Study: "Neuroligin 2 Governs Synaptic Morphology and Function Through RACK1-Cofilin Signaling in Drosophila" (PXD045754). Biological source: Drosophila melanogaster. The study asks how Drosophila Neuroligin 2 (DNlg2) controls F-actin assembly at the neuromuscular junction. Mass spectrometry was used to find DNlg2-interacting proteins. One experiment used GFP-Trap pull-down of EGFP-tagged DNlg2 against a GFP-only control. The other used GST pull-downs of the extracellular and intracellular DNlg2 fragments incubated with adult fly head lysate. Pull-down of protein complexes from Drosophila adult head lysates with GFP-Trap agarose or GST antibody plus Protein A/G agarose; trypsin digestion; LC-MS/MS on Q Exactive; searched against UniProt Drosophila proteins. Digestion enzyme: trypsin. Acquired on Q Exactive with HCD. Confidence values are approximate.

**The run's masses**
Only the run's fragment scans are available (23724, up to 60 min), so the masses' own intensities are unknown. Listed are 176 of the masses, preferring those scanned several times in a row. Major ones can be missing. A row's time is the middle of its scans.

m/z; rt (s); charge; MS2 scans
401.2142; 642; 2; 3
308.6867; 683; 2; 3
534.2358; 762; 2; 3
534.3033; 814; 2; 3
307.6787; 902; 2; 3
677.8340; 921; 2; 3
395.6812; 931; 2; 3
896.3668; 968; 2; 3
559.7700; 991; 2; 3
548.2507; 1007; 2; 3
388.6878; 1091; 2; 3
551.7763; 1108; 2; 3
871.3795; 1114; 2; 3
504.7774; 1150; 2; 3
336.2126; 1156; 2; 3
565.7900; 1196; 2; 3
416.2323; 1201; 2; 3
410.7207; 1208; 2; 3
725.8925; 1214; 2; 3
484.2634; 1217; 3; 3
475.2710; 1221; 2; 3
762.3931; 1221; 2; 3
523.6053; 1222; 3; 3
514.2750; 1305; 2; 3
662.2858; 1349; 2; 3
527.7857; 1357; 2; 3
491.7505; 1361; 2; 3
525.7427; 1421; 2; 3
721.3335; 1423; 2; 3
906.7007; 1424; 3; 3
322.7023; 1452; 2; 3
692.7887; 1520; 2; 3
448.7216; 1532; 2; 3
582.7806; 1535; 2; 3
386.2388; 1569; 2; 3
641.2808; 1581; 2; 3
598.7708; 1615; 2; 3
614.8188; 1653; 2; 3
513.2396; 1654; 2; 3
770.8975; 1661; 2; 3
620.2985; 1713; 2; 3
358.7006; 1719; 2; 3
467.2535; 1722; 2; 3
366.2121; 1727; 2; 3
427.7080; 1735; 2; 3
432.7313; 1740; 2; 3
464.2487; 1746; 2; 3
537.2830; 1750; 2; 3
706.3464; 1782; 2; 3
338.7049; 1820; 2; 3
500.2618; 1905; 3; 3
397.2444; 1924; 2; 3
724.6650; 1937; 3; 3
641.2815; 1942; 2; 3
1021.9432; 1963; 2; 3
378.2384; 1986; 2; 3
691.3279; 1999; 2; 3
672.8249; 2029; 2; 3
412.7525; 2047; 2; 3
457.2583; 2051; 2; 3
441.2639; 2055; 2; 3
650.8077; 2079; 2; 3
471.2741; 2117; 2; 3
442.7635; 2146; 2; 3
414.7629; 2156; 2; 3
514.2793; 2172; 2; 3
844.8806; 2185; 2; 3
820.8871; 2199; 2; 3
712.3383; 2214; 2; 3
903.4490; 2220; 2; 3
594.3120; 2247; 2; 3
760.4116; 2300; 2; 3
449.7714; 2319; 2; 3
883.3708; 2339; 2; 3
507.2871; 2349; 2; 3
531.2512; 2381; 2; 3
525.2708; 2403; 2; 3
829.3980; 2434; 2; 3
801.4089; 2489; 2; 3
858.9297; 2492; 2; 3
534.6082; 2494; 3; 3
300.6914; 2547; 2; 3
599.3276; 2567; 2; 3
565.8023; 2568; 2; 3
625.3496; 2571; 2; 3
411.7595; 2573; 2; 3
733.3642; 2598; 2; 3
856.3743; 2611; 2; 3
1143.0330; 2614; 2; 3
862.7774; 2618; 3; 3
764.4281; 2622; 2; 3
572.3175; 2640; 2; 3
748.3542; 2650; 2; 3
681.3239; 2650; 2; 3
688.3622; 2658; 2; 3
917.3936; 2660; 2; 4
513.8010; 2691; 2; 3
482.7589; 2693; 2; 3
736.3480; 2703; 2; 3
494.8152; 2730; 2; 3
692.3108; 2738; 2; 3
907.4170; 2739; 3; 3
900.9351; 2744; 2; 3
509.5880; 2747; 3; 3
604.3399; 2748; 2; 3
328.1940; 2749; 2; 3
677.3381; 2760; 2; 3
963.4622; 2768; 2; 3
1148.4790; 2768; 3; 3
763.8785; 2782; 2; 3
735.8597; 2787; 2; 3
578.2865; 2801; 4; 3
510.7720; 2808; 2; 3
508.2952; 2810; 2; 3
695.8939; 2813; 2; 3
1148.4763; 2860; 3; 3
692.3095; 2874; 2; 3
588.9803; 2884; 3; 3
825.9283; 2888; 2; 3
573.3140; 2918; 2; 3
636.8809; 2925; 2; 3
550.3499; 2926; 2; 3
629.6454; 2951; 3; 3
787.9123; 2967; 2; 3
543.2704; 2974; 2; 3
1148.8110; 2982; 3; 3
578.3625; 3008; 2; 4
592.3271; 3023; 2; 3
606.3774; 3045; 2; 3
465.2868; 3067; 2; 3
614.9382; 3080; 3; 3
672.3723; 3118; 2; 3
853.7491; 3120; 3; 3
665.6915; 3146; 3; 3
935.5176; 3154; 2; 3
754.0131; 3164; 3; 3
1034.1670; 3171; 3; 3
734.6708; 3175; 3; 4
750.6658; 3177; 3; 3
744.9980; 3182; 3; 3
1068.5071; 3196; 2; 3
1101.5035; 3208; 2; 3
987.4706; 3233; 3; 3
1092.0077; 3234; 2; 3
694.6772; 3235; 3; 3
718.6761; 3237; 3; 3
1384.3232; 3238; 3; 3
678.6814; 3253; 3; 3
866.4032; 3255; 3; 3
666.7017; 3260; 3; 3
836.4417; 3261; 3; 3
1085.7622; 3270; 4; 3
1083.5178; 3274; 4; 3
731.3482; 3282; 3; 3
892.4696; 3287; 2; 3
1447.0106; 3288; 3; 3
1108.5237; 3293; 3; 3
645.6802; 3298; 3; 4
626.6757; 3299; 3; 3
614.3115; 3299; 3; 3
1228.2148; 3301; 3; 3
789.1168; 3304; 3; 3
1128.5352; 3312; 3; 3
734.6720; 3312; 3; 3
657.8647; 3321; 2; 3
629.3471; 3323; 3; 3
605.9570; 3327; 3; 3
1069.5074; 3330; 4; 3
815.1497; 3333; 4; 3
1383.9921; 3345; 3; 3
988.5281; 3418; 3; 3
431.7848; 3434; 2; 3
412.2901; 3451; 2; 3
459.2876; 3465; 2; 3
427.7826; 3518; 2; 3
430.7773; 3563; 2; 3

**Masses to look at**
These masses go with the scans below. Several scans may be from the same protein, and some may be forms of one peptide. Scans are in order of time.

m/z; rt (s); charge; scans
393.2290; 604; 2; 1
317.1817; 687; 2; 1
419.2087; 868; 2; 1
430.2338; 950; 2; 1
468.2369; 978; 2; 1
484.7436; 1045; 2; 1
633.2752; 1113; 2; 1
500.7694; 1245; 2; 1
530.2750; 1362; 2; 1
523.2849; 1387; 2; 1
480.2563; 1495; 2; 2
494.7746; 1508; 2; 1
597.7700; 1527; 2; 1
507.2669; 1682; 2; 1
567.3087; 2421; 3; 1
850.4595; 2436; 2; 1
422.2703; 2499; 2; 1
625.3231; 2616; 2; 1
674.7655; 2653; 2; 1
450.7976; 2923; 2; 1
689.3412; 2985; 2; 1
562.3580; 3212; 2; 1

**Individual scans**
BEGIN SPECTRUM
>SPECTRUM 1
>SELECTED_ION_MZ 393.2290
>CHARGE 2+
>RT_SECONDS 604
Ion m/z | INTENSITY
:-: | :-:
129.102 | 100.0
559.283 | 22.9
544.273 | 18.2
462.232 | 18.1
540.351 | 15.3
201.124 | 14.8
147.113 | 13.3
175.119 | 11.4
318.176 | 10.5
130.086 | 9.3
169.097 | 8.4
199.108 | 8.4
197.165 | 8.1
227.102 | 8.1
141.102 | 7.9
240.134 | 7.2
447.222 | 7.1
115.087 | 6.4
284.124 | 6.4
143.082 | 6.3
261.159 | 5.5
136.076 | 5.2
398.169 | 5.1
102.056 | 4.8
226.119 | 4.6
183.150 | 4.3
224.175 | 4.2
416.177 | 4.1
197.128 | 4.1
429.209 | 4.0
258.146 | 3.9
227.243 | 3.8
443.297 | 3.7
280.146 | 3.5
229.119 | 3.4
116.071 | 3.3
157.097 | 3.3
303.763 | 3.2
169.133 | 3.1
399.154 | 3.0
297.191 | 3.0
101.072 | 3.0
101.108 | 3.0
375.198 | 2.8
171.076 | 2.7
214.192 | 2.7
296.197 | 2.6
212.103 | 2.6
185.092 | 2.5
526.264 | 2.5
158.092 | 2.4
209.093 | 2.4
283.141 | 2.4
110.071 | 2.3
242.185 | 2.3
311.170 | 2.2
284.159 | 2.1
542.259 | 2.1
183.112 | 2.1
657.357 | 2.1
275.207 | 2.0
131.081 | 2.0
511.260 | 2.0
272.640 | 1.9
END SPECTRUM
Proposed peptide: KLPEGNK - 99%
Protein: Cytochrome P450 4g1 (Cyp4g1, Q9V3S0)
Peak labels:
101.108,a1
102.056,immonium E
129.102,y1-H2O
130.086,y1-NH3
147.113,y1
214.192,a2
224.175,b2-H2O
242.185,b2
261.159,y2
272.640,y5^2
311.170,b6-H2O^2
318.176,y3
429.209,y4-H2O
447.222,y4
526.264,y5-H2O
544.273,y5
657.357,y6

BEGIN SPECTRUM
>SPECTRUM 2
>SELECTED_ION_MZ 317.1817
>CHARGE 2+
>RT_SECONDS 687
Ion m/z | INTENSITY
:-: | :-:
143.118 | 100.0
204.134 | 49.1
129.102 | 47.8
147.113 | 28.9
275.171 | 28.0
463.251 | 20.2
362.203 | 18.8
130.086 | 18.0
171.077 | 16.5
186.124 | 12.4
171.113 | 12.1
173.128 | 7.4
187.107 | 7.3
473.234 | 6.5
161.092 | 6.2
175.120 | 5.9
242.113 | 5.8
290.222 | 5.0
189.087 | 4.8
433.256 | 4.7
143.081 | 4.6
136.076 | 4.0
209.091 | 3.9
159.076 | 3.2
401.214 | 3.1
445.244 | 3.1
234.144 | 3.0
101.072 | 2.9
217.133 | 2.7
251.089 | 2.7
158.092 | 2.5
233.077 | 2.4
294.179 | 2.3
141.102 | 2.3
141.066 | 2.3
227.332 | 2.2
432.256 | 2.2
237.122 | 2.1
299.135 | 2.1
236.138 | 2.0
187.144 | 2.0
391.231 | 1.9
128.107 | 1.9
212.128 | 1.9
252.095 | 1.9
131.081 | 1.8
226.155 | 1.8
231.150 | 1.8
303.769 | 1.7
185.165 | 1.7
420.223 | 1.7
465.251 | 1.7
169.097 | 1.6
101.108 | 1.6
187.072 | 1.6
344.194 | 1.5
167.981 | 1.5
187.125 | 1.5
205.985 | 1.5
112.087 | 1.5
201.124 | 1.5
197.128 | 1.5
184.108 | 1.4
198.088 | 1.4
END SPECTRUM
Proposed peptide: GLTSAGK - 98%
Protein: Large ribosomal subunit protein eL15 (RpL15, O17445)
Peak labels:
101.108,immonium K
129.102,y1-H2O
130.086,y1-NH3
131.081,SA-CO internal
141.066,SA-H2O internal
143.118,a2
147.113,y1
159.076,SA internal
161.092,TS-CO internal
171.077,TS-H2O internal
171.113,b2
186.124,y2-H2O
187.107,y2-NH3
189.087,TS internal
204.134,y2
275.171,y3
344.194,y4-H2O
362.203,y4
445.244,y5-H2O
463.251,y5

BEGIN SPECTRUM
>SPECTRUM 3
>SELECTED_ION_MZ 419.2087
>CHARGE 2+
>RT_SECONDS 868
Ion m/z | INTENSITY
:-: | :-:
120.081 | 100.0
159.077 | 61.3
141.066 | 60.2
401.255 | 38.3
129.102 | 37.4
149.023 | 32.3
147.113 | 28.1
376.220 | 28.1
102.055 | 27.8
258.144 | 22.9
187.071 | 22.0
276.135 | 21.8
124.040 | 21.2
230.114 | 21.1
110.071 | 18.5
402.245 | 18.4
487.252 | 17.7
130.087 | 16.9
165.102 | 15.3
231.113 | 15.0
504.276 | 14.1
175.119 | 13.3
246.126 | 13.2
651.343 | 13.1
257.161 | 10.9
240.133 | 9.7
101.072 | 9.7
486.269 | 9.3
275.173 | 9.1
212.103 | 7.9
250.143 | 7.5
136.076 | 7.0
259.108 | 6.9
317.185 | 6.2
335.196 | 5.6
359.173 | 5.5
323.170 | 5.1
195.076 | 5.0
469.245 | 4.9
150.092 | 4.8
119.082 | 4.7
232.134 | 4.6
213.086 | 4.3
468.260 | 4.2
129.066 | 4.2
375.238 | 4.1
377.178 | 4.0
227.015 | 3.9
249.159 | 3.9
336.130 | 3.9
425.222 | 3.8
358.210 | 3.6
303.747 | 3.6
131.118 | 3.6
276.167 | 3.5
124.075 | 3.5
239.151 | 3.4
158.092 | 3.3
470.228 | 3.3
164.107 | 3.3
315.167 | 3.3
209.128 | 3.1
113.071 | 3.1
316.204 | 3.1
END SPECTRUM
Proposed peptide: GEFQTQK - 98%
Protein: Karyopherin alpha 3 (Kap-alpha3, O76522)
Peak labels:
101.072,immonium Q
102.055,immonium E
120.081,immonium F
129.102,y1-H2O
130.087,y1-NH3
147.113,y1
159.077,a2
187.071,b2
257.161,y2-H2O
258.144,y2-NH3
275.173,y2
358.210,y3-H2O
376.220,y3
486.269,y4-H2O
487.252,y4-NH3
504.276,y4
651.343,y5

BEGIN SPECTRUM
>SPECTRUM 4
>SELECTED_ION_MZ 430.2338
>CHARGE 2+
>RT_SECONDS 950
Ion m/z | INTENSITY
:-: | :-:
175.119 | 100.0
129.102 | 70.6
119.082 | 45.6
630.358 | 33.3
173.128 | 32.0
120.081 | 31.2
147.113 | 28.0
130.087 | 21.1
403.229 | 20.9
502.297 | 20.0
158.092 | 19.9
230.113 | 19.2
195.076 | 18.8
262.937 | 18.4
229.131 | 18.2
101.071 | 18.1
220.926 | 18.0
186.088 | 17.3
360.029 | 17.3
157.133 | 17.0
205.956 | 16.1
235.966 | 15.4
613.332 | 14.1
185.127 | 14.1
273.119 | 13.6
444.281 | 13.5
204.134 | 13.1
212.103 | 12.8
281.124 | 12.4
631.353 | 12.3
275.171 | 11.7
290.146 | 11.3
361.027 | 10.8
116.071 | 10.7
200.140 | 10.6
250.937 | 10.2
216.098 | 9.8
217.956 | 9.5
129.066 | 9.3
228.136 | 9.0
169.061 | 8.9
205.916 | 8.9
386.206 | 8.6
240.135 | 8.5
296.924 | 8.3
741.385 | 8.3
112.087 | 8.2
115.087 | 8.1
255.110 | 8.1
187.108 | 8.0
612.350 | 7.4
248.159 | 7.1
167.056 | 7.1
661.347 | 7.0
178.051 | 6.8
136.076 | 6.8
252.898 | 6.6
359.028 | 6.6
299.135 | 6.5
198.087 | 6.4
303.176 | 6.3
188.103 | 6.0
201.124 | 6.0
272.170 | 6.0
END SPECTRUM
Proposed peptide: TQQVIDR - 99%
Protein: DDRGK domain-containing protein 1 (Ddrgk1, Q9VDD1)
Peak labels:
101.071,immonium Q
112.087,immonium R-NH3
158.092,y1-NH3
175.119,y1
212.103,b2-H2O
230.113,b2
273.119,y2-NH3
290.146,y2
386.206,y3-NH3
403.229,y3
502.297,y4
612.350,y5-H2O
613.332,y5-NH3
630.358,y5
741.385,y6-NH3

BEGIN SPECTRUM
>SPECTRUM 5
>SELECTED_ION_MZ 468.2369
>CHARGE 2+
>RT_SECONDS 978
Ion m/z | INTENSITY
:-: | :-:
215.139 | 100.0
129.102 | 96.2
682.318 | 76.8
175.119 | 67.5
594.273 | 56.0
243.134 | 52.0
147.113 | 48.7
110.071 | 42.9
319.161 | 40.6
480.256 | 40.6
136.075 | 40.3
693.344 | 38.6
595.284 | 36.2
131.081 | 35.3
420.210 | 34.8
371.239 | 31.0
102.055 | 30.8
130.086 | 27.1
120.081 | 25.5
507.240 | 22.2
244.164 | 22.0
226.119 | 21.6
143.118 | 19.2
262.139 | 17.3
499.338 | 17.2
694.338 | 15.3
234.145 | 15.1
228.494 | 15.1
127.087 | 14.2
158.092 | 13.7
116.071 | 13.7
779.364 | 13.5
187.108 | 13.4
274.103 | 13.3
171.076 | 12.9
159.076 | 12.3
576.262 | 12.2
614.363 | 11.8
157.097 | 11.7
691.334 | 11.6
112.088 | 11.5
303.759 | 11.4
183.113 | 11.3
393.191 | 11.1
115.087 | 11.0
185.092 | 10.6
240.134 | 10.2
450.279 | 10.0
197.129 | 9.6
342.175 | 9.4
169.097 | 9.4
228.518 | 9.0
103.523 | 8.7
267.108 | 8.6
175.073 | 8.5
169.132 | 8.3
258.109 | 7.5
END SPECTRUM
Proposed peptide: LEVSSTGDK - 99%
Protein: LD35843p (Dmel\CG8187, Q7K1W5)
Peak labels:
102.055,immonium E
129.102,y1-H2O
130.086,y1-NH3
147.113,y1
215.139,a2
243.134,b2
262.139,y2
274.103,TGD internal
319.161,y3
420.210,y4
507.240,y5
576.262,y6-H2O
594.273,y6
693.344,y7

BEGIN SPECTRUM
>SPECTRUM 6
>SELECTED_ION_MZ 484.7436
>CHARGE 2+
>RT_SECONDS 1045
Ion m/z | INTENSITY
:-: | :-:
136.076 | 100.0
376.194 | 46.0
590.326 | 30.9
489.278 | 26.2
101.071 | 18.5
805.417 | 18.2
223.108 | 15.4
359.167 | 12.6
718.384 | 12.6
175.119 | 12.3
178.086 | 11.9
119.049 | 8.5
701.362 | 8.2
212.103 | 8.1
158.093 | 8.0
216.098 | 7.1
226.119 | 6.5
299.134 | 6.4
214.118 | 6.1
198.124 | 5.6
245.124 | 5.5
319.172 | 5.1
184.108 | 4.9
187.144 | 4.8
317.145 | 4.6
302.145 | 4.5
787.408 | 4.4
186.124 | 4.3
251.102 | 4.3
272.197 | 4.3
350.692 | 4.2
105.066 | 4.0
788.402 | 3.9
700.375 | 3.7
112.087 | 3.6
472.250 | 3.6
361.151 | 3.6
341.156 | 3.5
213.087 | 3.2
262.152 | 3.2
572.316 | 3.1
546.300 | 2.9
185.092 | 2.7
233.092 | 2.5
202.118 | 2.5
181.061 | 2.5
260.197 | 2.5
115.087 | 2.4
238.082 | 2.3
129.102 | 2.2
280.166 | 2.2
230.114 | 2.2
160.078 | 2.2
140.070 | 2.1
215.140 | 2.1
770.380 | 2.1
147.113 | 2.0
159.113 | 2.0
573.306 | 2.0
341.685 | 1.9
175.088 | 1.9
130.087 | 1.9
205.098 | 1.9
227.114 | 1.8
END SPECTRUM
Proposed peptide: YSQTIGGSR - 99%
Protein: Large ribosomal subunit protein eL15 (RpL15, O17445)
Peak labels:
101.071,immonium Q
112.087,immonium R-NH3
136.076,immonium Y
158.093,y1-NH3
175.119,y1
187.144,TI-CO internal
202.118,QT-CO internal
212.103,QT-H2O internal
215.140,TI internal
216.098,SQ internal
223.108,a2
230.114,QT internal
233.092,b2-H2O
245.124,y2-NH3
251.102,b2
262.152,y2
299.134,SQT-H2O internal
302.145,y3-NH3
317.145,SQT internal
319.172,y3
350.692,y7-H2O^2
359.167,y4-NH3
361.151,b3-H2O
376.194,y4
472.250,y5-NH3
489.278,y5
572.316,y6-H2O
590.326,y6
700.375,y7-H2O
701.362,y7-NH3
718.384,y7
787.408,y8-H2O
805.417,y8

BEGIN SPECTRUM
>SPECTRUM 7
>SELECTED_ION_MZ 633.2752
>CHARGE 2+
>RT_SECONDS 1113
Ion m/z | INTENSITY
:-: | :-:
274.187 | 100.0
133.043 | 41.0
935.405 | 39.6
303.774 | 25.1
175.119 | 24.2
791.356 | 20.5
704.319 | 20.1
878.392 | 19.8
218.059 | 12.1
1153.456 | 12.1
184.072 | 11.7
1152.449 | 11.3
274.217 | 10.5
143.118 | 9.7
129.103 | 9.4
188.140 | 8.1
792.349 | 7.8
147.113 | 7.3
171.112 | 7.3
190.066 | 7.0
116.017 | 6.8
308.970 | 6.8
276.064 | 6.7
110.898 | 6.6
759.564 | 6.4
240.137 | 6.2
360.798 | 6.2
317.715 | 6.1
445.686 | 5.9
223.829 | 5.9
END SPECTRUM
Proposed peptide: LGC[Carbamidomethyl]GSSGEEDVR - 99%
Protein: Protein kinase C, brain isozyme (Pkc53E, P05130)
Peak labels:
133.043,immonium C(cam)
143.118,a2
171.112,b2
175.119,y1
190.066,GC[Carbamidomethyl]-CO internal
218.059,GC[Carbamidomethyl] internal
274.187,y2
704.319,y6
791.356,y7
878.392,y8
935.405,y9
1152.449,y11
1153.456,y11+i

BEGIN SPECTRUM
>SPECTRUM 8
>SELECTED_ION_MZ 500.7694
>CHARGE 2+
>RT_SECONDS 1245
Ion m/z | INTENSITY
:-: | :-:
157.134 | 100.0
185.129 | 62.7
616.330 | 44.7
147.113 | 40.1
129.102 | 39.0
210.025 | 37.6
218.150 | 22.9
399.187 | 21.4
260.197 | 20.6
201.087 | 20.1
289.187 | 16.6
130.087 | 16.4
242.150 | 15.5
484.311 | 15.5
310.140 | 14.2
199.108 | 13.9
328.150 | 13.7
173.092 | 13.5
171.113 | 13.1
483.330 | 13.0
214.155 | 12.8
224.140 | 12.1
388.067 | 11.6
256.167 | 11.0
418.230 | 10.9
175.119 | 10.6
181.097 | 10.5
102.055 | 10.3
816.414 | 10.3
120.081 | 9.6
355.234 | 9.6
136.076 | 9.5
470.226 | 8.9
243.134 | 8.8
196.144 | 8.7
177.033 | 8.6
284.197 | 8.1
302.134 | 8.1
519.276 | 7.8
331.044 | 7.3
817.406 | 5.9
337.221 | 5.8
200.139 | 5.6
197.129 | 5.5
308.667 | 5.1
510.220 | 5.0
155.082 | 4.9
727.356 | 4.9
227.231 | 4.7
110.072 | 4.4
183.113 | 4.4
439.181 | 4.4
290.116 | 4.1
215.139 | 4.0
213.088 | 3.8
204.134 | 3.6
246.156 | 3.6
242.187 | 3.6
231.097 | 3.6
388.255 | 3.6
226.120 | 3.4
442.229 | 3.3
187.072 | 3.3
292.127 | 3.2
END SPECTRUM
Proposed peptide: ALAEPTEAAK - 99%
Protein: Protein EFR3 homolog cmp44E (stmA, Q8IGJ0)
Peak labels:
102.055,immonium E
129.102,y1-H2O
130.087,y1-NH3
147.113,y1
157.134,a2
171.113,PT-CO internal
173.092,AE-CO internal
181.097,PT-H2O internal
185.129,b2
199.108,PT internal
200.139,y2-H2O
201.087,AE internal
213.088,TE-H2O internal
218.150,y2
231.097,TE internal
256.167,b3
289.187,y3
302.134,TEA internal
308.667,y6^2
310.140,EPT-H2O internal
328.150,EPT internal
399.187,AEPT internal
418.230,y4
470.226,PTEAA internal
519.276,y5
616.330,y6
727.356,y7-H2O
816.414,y8

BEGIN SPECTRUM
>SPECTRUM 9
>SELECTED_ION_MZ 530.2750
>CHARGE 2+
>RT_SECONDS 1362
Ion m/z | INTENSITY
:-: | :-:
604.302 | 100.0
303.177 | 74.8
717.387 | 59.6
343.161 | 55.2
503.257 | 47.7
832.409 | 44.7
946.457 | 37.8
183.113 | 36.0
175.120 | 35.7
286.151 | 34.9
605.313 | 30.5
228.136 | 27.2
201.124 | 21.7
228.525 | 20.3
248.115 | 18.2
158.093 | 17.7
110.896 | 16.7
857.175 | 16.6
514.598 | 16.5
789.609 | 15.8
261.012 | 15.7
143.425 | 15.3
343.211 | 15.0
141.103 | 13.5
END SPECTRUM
Proposed peptide: INDLTAEQR - 99%
Protein: Probable galactose-1-phosphate uridylyltransferase (Galt, Q9VMA2)
Peak labels:
158.093,y1-NH3
175.120,y1
228.136,b2
286.151,y2-NH3
303.177,y2
343.161,b3
503.257,y4
604.302,y5
717.387,y6
832.409,y7
946.457,y8

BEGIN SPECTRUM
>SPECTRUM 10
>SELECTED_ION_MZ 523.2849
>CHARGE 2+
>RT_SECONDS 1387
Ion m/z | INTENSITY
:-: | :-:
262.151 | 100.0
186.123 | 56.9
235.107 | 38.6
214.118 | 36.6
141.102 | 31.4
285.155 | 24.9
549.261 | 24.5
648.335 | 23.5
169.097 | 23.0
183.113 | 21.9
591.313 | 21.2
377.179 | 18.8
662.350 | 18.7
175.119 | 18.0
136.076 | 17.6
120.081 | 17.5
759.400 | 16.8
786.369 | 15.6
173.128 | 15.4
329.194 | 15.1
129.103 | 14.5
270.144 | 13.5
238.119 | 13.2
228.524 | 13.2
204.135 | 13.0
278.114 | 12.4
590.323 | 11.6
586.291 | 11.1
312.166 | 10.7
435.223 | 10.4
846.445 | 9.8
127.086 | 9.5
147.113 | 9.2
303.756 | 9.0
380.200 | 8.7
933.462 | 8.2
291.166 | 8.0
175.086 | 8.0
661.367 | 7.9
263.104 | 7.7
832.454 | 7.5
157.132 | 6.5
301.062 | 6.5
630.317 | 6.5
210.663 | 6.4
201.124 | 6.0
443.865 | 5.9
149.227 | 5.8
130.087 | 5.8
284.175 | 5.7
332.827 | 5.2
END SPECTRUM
Proposed peptide: NVAIVGGSGSGK - 99%
Protein: Iron-sulfur clusters transporter ABCB7, mitochondrial (ABCB7, Q9W0C5)
Peak labels:
129.103,y1-H2O
130.087,y1-NH3
147.113,y1
186.123,a2
204.135,y2
214.118,b2
285.155,b3
291.166,y3
435.223,y5
549.261,y7
630.317,y8-H2O
648.335,y8
832.454,y10

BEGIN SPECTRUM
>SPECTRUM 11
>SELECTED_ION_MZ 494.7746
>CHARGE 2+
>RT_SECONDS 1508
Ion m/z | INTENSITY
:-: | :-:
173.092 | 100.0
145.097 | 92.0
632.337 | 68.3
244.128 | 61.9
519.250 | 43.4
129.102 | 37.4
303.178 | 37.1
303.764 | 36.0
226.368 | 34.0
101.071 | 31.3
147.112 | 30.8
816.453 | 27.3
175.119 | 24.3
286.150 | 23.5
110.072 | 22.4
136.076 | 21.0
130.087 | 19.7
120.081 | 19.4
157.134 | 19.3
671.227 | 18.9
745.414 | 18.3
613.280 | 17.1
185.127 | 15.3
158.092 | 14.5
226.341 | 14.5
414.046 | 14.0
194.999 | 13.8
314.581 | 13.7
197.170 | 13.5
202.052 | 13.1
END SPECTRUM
Proposed peptide: TAAIISEQR - 99%
Protein: Cuticular protein 100A (Cpr100A, Q9VA32)
Peak labels:
101.071,immonium Q
145.097,a2
157.134,AI-CO internal
158.092,y1-NH3
173.092,b2
175.119,y1
185.127,AI internal
244.128,b3
286.150,y2-NH3
303.178,y2
519.250,y4
632.337,y5
745.414,y6
816.453,y7

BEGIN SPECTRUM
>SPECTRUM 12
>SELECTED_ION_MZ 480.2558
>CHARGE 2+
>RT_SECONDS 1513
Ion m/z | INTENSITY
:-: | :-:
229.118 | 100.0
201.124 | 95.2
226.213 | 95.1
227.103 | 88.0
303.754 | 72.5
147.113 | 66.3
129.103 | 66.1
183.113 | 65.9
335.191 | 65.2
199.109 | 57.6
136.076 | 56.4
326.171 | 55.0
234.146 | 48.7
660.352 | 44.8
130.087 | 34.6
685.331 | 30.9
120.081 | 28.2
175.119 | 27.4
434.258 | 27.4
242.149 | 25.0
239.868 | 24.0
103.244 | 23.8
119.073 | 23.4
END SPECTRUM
Proposed peptide: LDAPEVTSK - 99%
Protein: Iron-sulfur clusters transporter ABCB7, mitochondrial (ABCB7, Q9W0C5)
Peak labels:
129.103,y1-H2O
130.087,y1-NH3
147.113,y1
201.124,a2
229.118,b2
234.146,y2
326.171,PEV internal
335.191,y3
434.258,y4
660.352,y6

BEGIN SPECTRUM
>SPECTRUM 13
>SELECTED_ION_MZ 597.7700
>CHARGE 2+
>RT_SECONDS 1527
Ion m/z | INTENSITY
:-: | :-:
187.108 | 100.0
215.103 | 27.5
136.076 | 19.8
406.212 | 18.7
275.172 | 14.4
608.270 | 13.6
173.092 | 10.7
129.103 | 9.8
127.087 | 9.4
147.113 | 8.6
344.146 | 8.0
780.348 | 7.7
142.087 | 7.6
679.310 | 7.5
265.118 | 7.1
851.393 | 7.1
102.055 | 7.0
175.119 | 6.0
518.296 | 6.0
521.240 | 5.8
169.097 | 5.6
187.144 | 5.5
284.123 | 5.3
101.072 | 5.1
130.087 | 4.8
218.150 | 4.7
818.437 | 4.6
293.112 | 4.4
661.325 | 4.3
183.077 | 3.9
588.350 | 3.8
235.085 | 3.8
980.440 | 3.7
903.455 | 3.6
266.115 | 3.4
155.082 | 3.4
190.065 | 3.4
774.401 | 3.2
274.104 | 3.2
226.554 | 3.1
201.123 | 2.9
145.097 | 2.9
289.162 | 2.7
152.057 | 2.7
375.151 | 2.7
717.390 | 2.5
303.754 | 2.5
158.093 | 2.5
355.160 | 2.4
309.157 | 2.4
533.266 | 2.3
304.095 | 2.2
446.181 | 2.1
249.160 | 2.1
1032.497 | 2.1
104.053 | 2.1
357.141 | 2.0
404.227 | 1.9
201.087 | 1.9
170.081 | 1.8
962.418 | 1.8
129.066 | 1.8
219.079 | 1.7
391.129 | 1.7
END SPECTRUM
Proposed peptide: DVEATASDMGAK - 99%
Protein: AT15809p (mfas-RK, E8NH73)
Peak labels:
101.072,GA-CO internal
102.055,immonium E
104.053,immonium M
129.066,GA internal
129.103,y1-H2O
130.087,y1-NH3
145.097,AT-CO internal
147.113,y1
155.082,AT-H2O internal
173.092,AT internal
183.077,EA-H2O internal
187.108,a2
201.087,EA internal
201.123,y2-NH3
215.103,b2
218.150,y2
274.104,ASD internal
275.172,y3
304.095,DMG internal
344.146,b3
375.151,TASD internal
391.129,SDMG internal
406.212,y4
521.240,y5
608.270,y6
679.310,y7
851.393,y9
962.418,y10-H2O
980.440,y10

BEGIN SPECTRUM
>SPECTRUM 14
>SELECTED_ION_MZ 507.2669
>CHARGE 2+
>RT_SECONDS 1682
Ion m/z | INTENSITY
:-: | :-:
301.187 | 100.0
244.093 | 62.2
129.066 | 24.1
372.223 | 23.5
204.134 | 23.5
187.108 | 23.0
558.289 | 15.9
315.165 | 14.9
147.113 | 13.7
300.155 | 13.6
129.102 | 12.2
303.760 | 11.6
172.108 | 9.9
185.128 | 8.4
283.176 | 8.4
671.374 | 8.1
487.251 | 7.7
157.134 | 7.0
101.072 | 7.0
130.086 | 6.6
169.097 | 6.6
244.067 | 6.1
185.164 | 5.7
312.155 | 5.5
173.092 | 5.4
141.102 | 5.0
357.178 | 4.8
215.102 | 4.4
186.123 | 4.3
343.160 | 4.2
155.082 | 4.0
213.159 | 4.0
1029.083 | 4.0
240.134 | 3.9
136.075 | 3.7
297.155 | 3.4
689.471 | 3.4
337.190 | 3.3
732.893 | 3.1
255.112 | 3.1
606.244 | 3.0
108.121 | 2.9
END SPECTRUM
Proposed peptide: AGDVLADAPGK - 99%
Protein: BcDNA.GH02439 (BcDNA.GH02439, Q9Y164)
Peak labels:
101.072,a2
129.066,b2
129.102,y1-H2O
130.086,y1-NH3
141.102,AP-CO internal
147.113,y1
155.082,PG internal
157.134,LA-CO internal
169.097,AP internal
185.128,LA internal
185.164,VL-CO internal
186.123,y2-H2O
187.108,y2-NH3
204.134,y2
213.159,VL internal
215.102,DV internal
244.093,b3
283.176,y3-H2O
300.155,LAD internal
301.187,y3
315.165,a4
343.160,b4
372.223,y4
487.251,y5
558.289,y6
671.374,y7

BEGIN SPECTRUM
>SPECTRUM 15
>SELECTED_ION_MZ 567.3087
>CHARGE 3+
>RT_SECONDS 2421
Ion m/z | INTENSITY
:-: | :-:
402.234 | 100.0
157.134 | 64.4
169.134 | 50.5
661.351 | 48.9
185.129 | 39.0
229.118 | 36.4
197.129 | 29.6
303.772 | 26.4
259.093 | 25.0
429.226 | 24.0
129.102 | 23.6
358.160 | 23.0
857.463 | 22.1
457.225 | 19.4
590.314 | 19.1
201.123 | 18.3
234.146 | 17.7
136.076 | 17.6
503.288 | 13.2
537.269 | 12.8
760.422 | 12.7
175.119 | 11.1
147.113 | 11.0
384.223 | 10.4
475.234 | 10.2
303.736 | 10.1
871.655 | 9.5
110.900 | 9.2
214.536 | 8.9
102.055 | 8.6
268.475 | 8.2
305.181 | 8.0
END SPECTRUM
Proposed peptide: AIVEEISTPVASTPASK - 99%
Protein: Cytochrome P450 4g1 (Cyp4g1, Q9V3S0)
Peak labels:
102.055,immonium E
129.102,y1-H2O
147.113,y1
157.134,a2
169.134,PV-CO internal
185.129,b2
197.129,PV internal
201.123,IS internal
229.118,VE internal
234.146,y2
259.093,EE internal
305.181,y3
358.160,VEE internal
384.223,y4-H2O
402.234,y4
503.288,y5
590.314,y6
661.351,y7
760.422,y8
857.463,y9

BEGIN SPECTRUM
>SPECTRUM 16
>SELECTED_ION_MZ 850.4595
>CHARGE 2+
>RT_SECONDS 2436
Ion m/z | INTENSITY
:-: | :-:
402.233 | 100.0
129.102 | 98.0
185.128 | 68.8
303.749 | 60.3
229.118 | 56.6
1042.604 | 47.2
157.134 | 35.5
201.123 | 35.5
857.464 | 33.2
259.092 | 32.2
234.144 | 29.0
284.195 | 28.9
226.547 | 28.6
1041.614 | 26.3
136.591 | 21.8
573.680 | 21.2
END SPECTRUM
The same neutral mass as scan 15, at another charge and at about the same time. Recurring here: that scan's b2, y2, y4 and y9.
Proposed peptide: AIVEEISTPVASTPASK - 90%
Protein: Cytochrome P450 4g1 (Cyp4g1, Q9V3S0)
Peak labels:
129.102,y1-H2O
157.134,a2
185.128,b2
201.123,IS internal
229.118,VE internal
234.144,y2
259.092,EE internal
284.195,b3
402.233,y4
857.464,y9

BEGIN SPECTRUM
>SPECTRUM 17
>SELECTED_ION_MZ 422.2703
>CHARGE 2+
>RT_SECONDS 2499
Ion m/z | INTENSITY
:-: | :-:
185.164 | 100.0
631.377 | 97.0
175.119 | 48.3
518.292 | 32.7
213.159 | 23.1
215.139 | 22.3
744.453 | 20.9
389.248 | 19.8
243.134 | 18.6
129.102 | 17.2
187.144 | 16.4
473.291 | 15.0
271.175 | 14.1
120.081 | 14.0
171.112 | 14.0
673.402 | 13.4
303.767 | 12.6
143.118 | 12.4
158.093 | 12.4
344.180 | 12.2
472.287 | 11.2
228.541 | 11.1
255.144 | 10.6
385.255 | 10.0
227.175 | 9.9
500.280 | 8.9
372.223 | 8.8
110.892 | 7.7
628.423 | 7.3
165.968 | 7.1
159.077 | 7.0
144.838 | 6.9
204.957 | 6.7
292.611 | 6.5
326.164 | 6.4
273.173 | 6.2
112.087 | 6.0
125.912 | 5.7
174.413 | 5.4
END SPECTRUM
Proposed peptide: VILETLR - 99%
Protein: Cytochrome P450 4g1 (Cyp4g1, Q9V3S0)
Peak labels:
112.087,immonium R-NH3
158.093,y1-NH3
175.119,y1
185.164,a2
187.144,TL-CO internal
213.159,b2
215.139,TL internal
227.175,IL internal
243.134,LE internal
271.175,y2-NH3
344.180,LET internal
372.223,y3-NH3
389.248,y3
500.280,y4-H2O
518.292,y4
631.377,y5
744.453,y6

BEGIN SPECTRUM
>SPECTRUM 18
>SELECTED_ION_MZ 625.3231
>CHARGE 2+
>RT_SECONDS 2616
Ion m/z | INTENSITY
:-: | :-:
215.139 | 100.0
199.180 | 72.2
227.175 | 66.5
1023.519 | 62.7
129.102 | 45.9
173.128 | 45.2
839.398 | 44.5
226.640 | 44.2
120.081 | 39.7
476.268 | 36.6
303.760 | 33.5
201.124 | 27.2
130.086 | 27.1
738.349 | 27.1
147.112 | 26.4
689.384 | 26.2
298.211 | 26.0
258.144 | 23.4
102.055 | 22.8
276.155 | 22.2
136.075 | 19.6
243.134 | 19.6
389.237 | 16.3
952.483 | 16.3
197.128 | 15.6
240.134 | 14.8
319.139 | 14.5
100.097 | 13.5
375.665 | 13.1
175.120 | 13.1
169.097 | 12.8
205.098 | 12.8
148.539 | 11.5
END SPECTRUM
Proposed peptide: LENGFNVSLEK - 99%
Protein: Cytochrome P450 4g1 (Cyp4g1, Q9V3S0)
Peak labels:
102.055,immonium E
120.081,immonium F
129.102,y1-H2O
130.086,y1-NH3
147.112,y1
215.139,a2
243.134,b2
258.144,y2-H2O
276.155,y2
319.139,NGF internal
389.237,y3
476.268,y4
689.384,y6

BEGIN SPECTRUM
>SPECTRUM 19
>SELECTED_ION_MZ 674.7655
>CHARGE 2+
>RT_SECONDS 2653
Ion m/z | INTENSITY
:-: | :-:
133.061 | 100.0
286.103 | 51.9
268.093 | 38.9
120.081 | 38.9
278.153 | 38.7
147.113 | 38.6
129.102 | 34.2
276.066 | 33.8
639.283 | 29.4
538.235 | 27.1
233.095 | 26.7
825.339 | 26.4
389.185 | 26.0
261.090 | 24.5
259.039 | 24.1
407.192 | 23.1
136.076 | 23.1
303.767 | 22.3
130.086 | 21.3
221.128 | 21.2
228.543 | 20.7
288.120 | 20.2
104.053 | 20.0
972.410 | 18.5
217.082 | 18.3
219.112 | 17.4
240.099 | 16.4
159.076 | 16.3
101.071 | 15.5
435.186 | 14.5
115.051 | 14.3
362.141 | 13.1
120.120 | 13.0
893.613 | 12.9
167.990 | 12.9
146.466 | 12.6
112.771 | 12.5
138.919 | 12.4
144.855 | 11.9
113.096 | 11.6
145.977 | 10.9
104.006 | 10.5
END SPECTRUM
Proposed peptide: DC[Carbamidomethyl]TFADTMEMK - 99%
Protein: Cytochrome P450 4g1 (Cyp4g1, Q9V3S0)
Peak labels:
104.053,immonium M
120.081,immonium F
129.102,y1-H2O
130.086,y1-NH3
147.113,y1
276.066,b2
278.153,y2
288.120,ADT internal
389.185,y3-H2O
407.192,y3
435.186,TFAD internal
538.235,y4
639.283,y5
825.339,y7
972.410,y8

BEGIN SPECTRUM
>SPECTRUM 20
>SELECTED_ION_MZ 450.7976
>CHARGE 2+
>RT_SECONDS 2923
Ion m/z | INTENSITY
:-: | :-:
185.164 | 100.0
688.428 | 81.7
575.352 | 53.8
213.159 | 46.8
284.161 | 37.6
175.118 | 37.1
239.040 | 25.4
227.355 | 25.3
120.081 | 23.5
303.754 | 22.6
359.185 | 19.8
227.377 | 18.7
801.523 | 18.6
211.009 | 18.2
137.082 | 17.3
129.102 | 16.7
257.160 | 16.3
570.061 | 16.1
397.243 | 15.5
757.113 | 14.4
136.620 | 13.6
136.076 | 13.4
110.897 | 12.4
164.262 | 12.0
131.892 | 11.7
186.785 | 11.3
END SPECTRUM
Proposed peptide: VLLSTIVR - 98%
Protein: Cytochrome P450 4g1 (Cyp4g1, Q9V3S0)
Peak labels:
175.118,y1
185.164,a2
213.159,b2
257.160,y2-NH3
575.352,y5
688.428,y6
801.523,y7

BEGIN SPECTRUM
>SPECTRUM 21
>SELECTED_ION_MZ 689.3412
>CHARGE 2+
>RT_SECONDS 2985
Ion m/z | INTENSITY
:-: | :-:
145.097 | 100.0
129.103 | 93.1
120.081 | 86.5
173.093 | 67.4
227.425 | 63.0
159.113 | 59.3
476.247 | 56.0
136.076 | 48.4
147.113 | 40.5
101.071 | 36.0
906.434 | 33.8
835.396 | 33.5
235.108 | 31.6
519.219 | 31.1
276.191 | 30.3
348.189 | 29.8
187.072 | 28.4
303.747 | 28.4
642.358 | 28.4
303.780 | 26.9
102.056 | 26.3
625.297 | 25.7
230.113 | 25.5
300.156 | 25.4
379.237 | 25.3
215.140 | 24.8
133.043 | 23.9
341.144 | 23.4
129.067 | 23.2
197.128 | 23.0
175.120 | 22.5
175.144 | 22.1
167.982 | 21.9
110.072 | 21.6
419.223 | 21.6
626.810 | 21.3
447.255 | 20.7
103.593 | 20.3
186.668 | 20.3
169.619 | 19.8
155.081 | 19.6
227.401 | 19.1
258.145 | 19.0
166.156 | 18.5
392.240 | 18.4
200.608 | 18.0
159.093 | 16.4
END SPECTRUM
Proposed peptide: TAGELADMLGAGSGK - 90%
Protein: AT15809p (mfas-RK, E8NH73)
Peak labels:
102.056,immonium E
129.103,y1-H2O
145.097,a2
147.113,y1
155.081,b2-H2O
173.093,b2
230.113,b3
300.156,GEL internal
341.144,b4-H2O
348.189,y4
419.223,y5
476.247,y6
835.396,y9
906.434,y10

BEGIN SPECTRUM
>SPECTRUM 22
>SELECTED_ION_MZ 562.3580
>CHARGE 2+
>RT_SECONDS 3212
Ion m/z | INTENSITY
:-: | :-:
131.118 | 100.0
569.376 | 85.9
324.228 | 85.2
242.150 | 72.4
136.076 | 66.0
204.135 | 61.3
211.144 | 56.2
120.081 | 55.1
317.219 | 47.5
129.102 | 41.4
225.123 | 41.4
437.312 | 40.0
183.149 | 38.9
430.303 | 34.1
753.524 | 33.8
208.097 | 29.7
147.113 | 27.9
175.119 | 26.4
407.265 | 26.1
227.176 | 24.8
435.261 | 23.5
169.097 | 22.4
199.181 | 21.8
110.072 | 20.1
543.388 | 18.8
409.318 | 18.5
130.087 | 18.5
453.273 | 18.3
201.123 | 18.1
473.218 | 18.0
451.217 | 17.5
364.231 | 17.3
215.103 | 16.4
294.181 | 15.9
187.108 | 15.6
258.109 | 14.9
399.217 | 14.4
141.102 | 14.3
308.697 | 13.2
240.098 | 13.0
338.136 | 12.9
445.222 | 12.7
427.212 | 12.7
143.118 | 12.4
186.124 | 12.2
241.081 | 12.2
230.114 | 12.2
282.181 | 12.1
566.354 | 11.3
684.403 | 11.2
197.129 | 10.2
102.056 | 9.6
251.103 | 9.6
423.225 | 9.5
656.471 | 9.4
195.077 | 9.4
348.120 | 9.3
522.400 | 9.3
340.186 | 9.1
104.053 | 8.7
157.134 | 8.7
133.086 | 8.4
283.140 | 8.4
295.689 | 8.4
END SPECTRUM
Proposed peptide: LQEPLLLLGK - 99%
Protein: Small ribosomal subunit protein uS9 (RpS16, Q9W237)
Peak labels:
102.056,immonium E
129.102,y1-H2O
130.087,y1-NH3
147.113,y1
186.124,y2-H2O
187.108,y2-NH3
204.135,y2
225.123,b2-NH3
242.150,b2
317.219,y3
324.228,PLL internal
340.186,EPL internal
430.303,y4
437.312,PLLL internal
451.217,b4-NH3
453.273,EPLL internal
543.388,y5
656.471,y6
753.524,y7

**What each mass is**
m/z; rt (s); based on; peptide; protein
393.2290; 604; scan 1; KLPEGNK; Cyp4g1
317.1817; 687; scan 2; GLTSAGK; RpL15
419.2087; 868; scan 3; GEFQTQK; Kap-alpha3
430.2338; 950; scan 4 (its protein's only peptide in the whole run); TQQVIDR; Ddrgk1 (rests on one peptide)
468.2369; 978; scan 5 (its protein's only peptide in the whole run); LEVSSTGDK; LD35843p (Q7K1W5) (rests on one peptide)
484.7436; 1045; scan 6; YSQTIGGSR; RpL15
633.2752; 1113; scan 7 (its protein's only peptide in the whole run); LGC[Carbamidomethyl]GSSGEEDVR; Pkc53E (rests on one peptide)
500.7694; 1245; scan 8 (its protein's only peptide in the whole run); ALAEPTEAAK; stmA (rests on one peptide)
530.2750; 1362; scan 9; INDLTAEQR; Galt
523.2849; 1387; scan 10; NVAIVGGSGSGK; ABCB7
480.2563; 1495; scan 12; LDAPEVTSK; ABCB7
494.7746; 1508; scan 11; TAAIISEQR; Cpr100A
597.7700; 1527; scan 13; DVEATASDMGAK; mfas-RK
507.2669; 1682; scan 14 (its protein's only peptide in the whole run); AGDVLADAPGK; BcDNA.GH02439 (Q9Y164) (rests on one peptide)
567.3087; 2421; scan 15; AIVEEISTPVASTPASK; Cyp4g1
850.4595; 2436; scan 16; AIVEEISTPVASTPASK; Cyp4g1
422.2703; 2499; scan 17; VILETLR; Cyp4g1
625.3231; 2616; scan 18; LENGFNVSLEK; Cyp4g1
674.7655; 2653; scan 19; DC[Carbamidomethyl]TFADTMEMK; Cyp4g1
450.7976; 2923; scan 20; VLLSTIVR; Cyp4g1
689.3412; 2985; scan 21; TAGELADMLGAGSGK; mfas-RK
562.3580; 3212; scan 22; LQEPLLLLGK; RpS16

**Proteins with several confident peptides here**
- Scans 1, 15, 16, 17, 18, 19 and 20: 6 peptides of Cytochrome P450 4g1 (Cyp4g1, Q9V3S0). These scans cover residues 213-219, 286-302, 397-407, 412-418, 509-516 and 539-549 of its 556 residues.
- Scans 2 and 6: 2 peptides of Large ribosomal subunit protein eL15 (RpL15, O17445). These scans cover residues 163-169 and 180-188 of its 204 residues.
- Scans 10 and 12: 2 peptides of Iron-sulfur clusters transporter ABCB7, mitochondrial (ABCB7, Q9W0C5). These scans cover residues 128-136 and 513-524 of its 743 residues.
- Scans 13 and 21: 2 peptides of AT15809p (mfas-RK, E8NH73). These scans cover residues 314-325 and 333-347 of its 916 residues.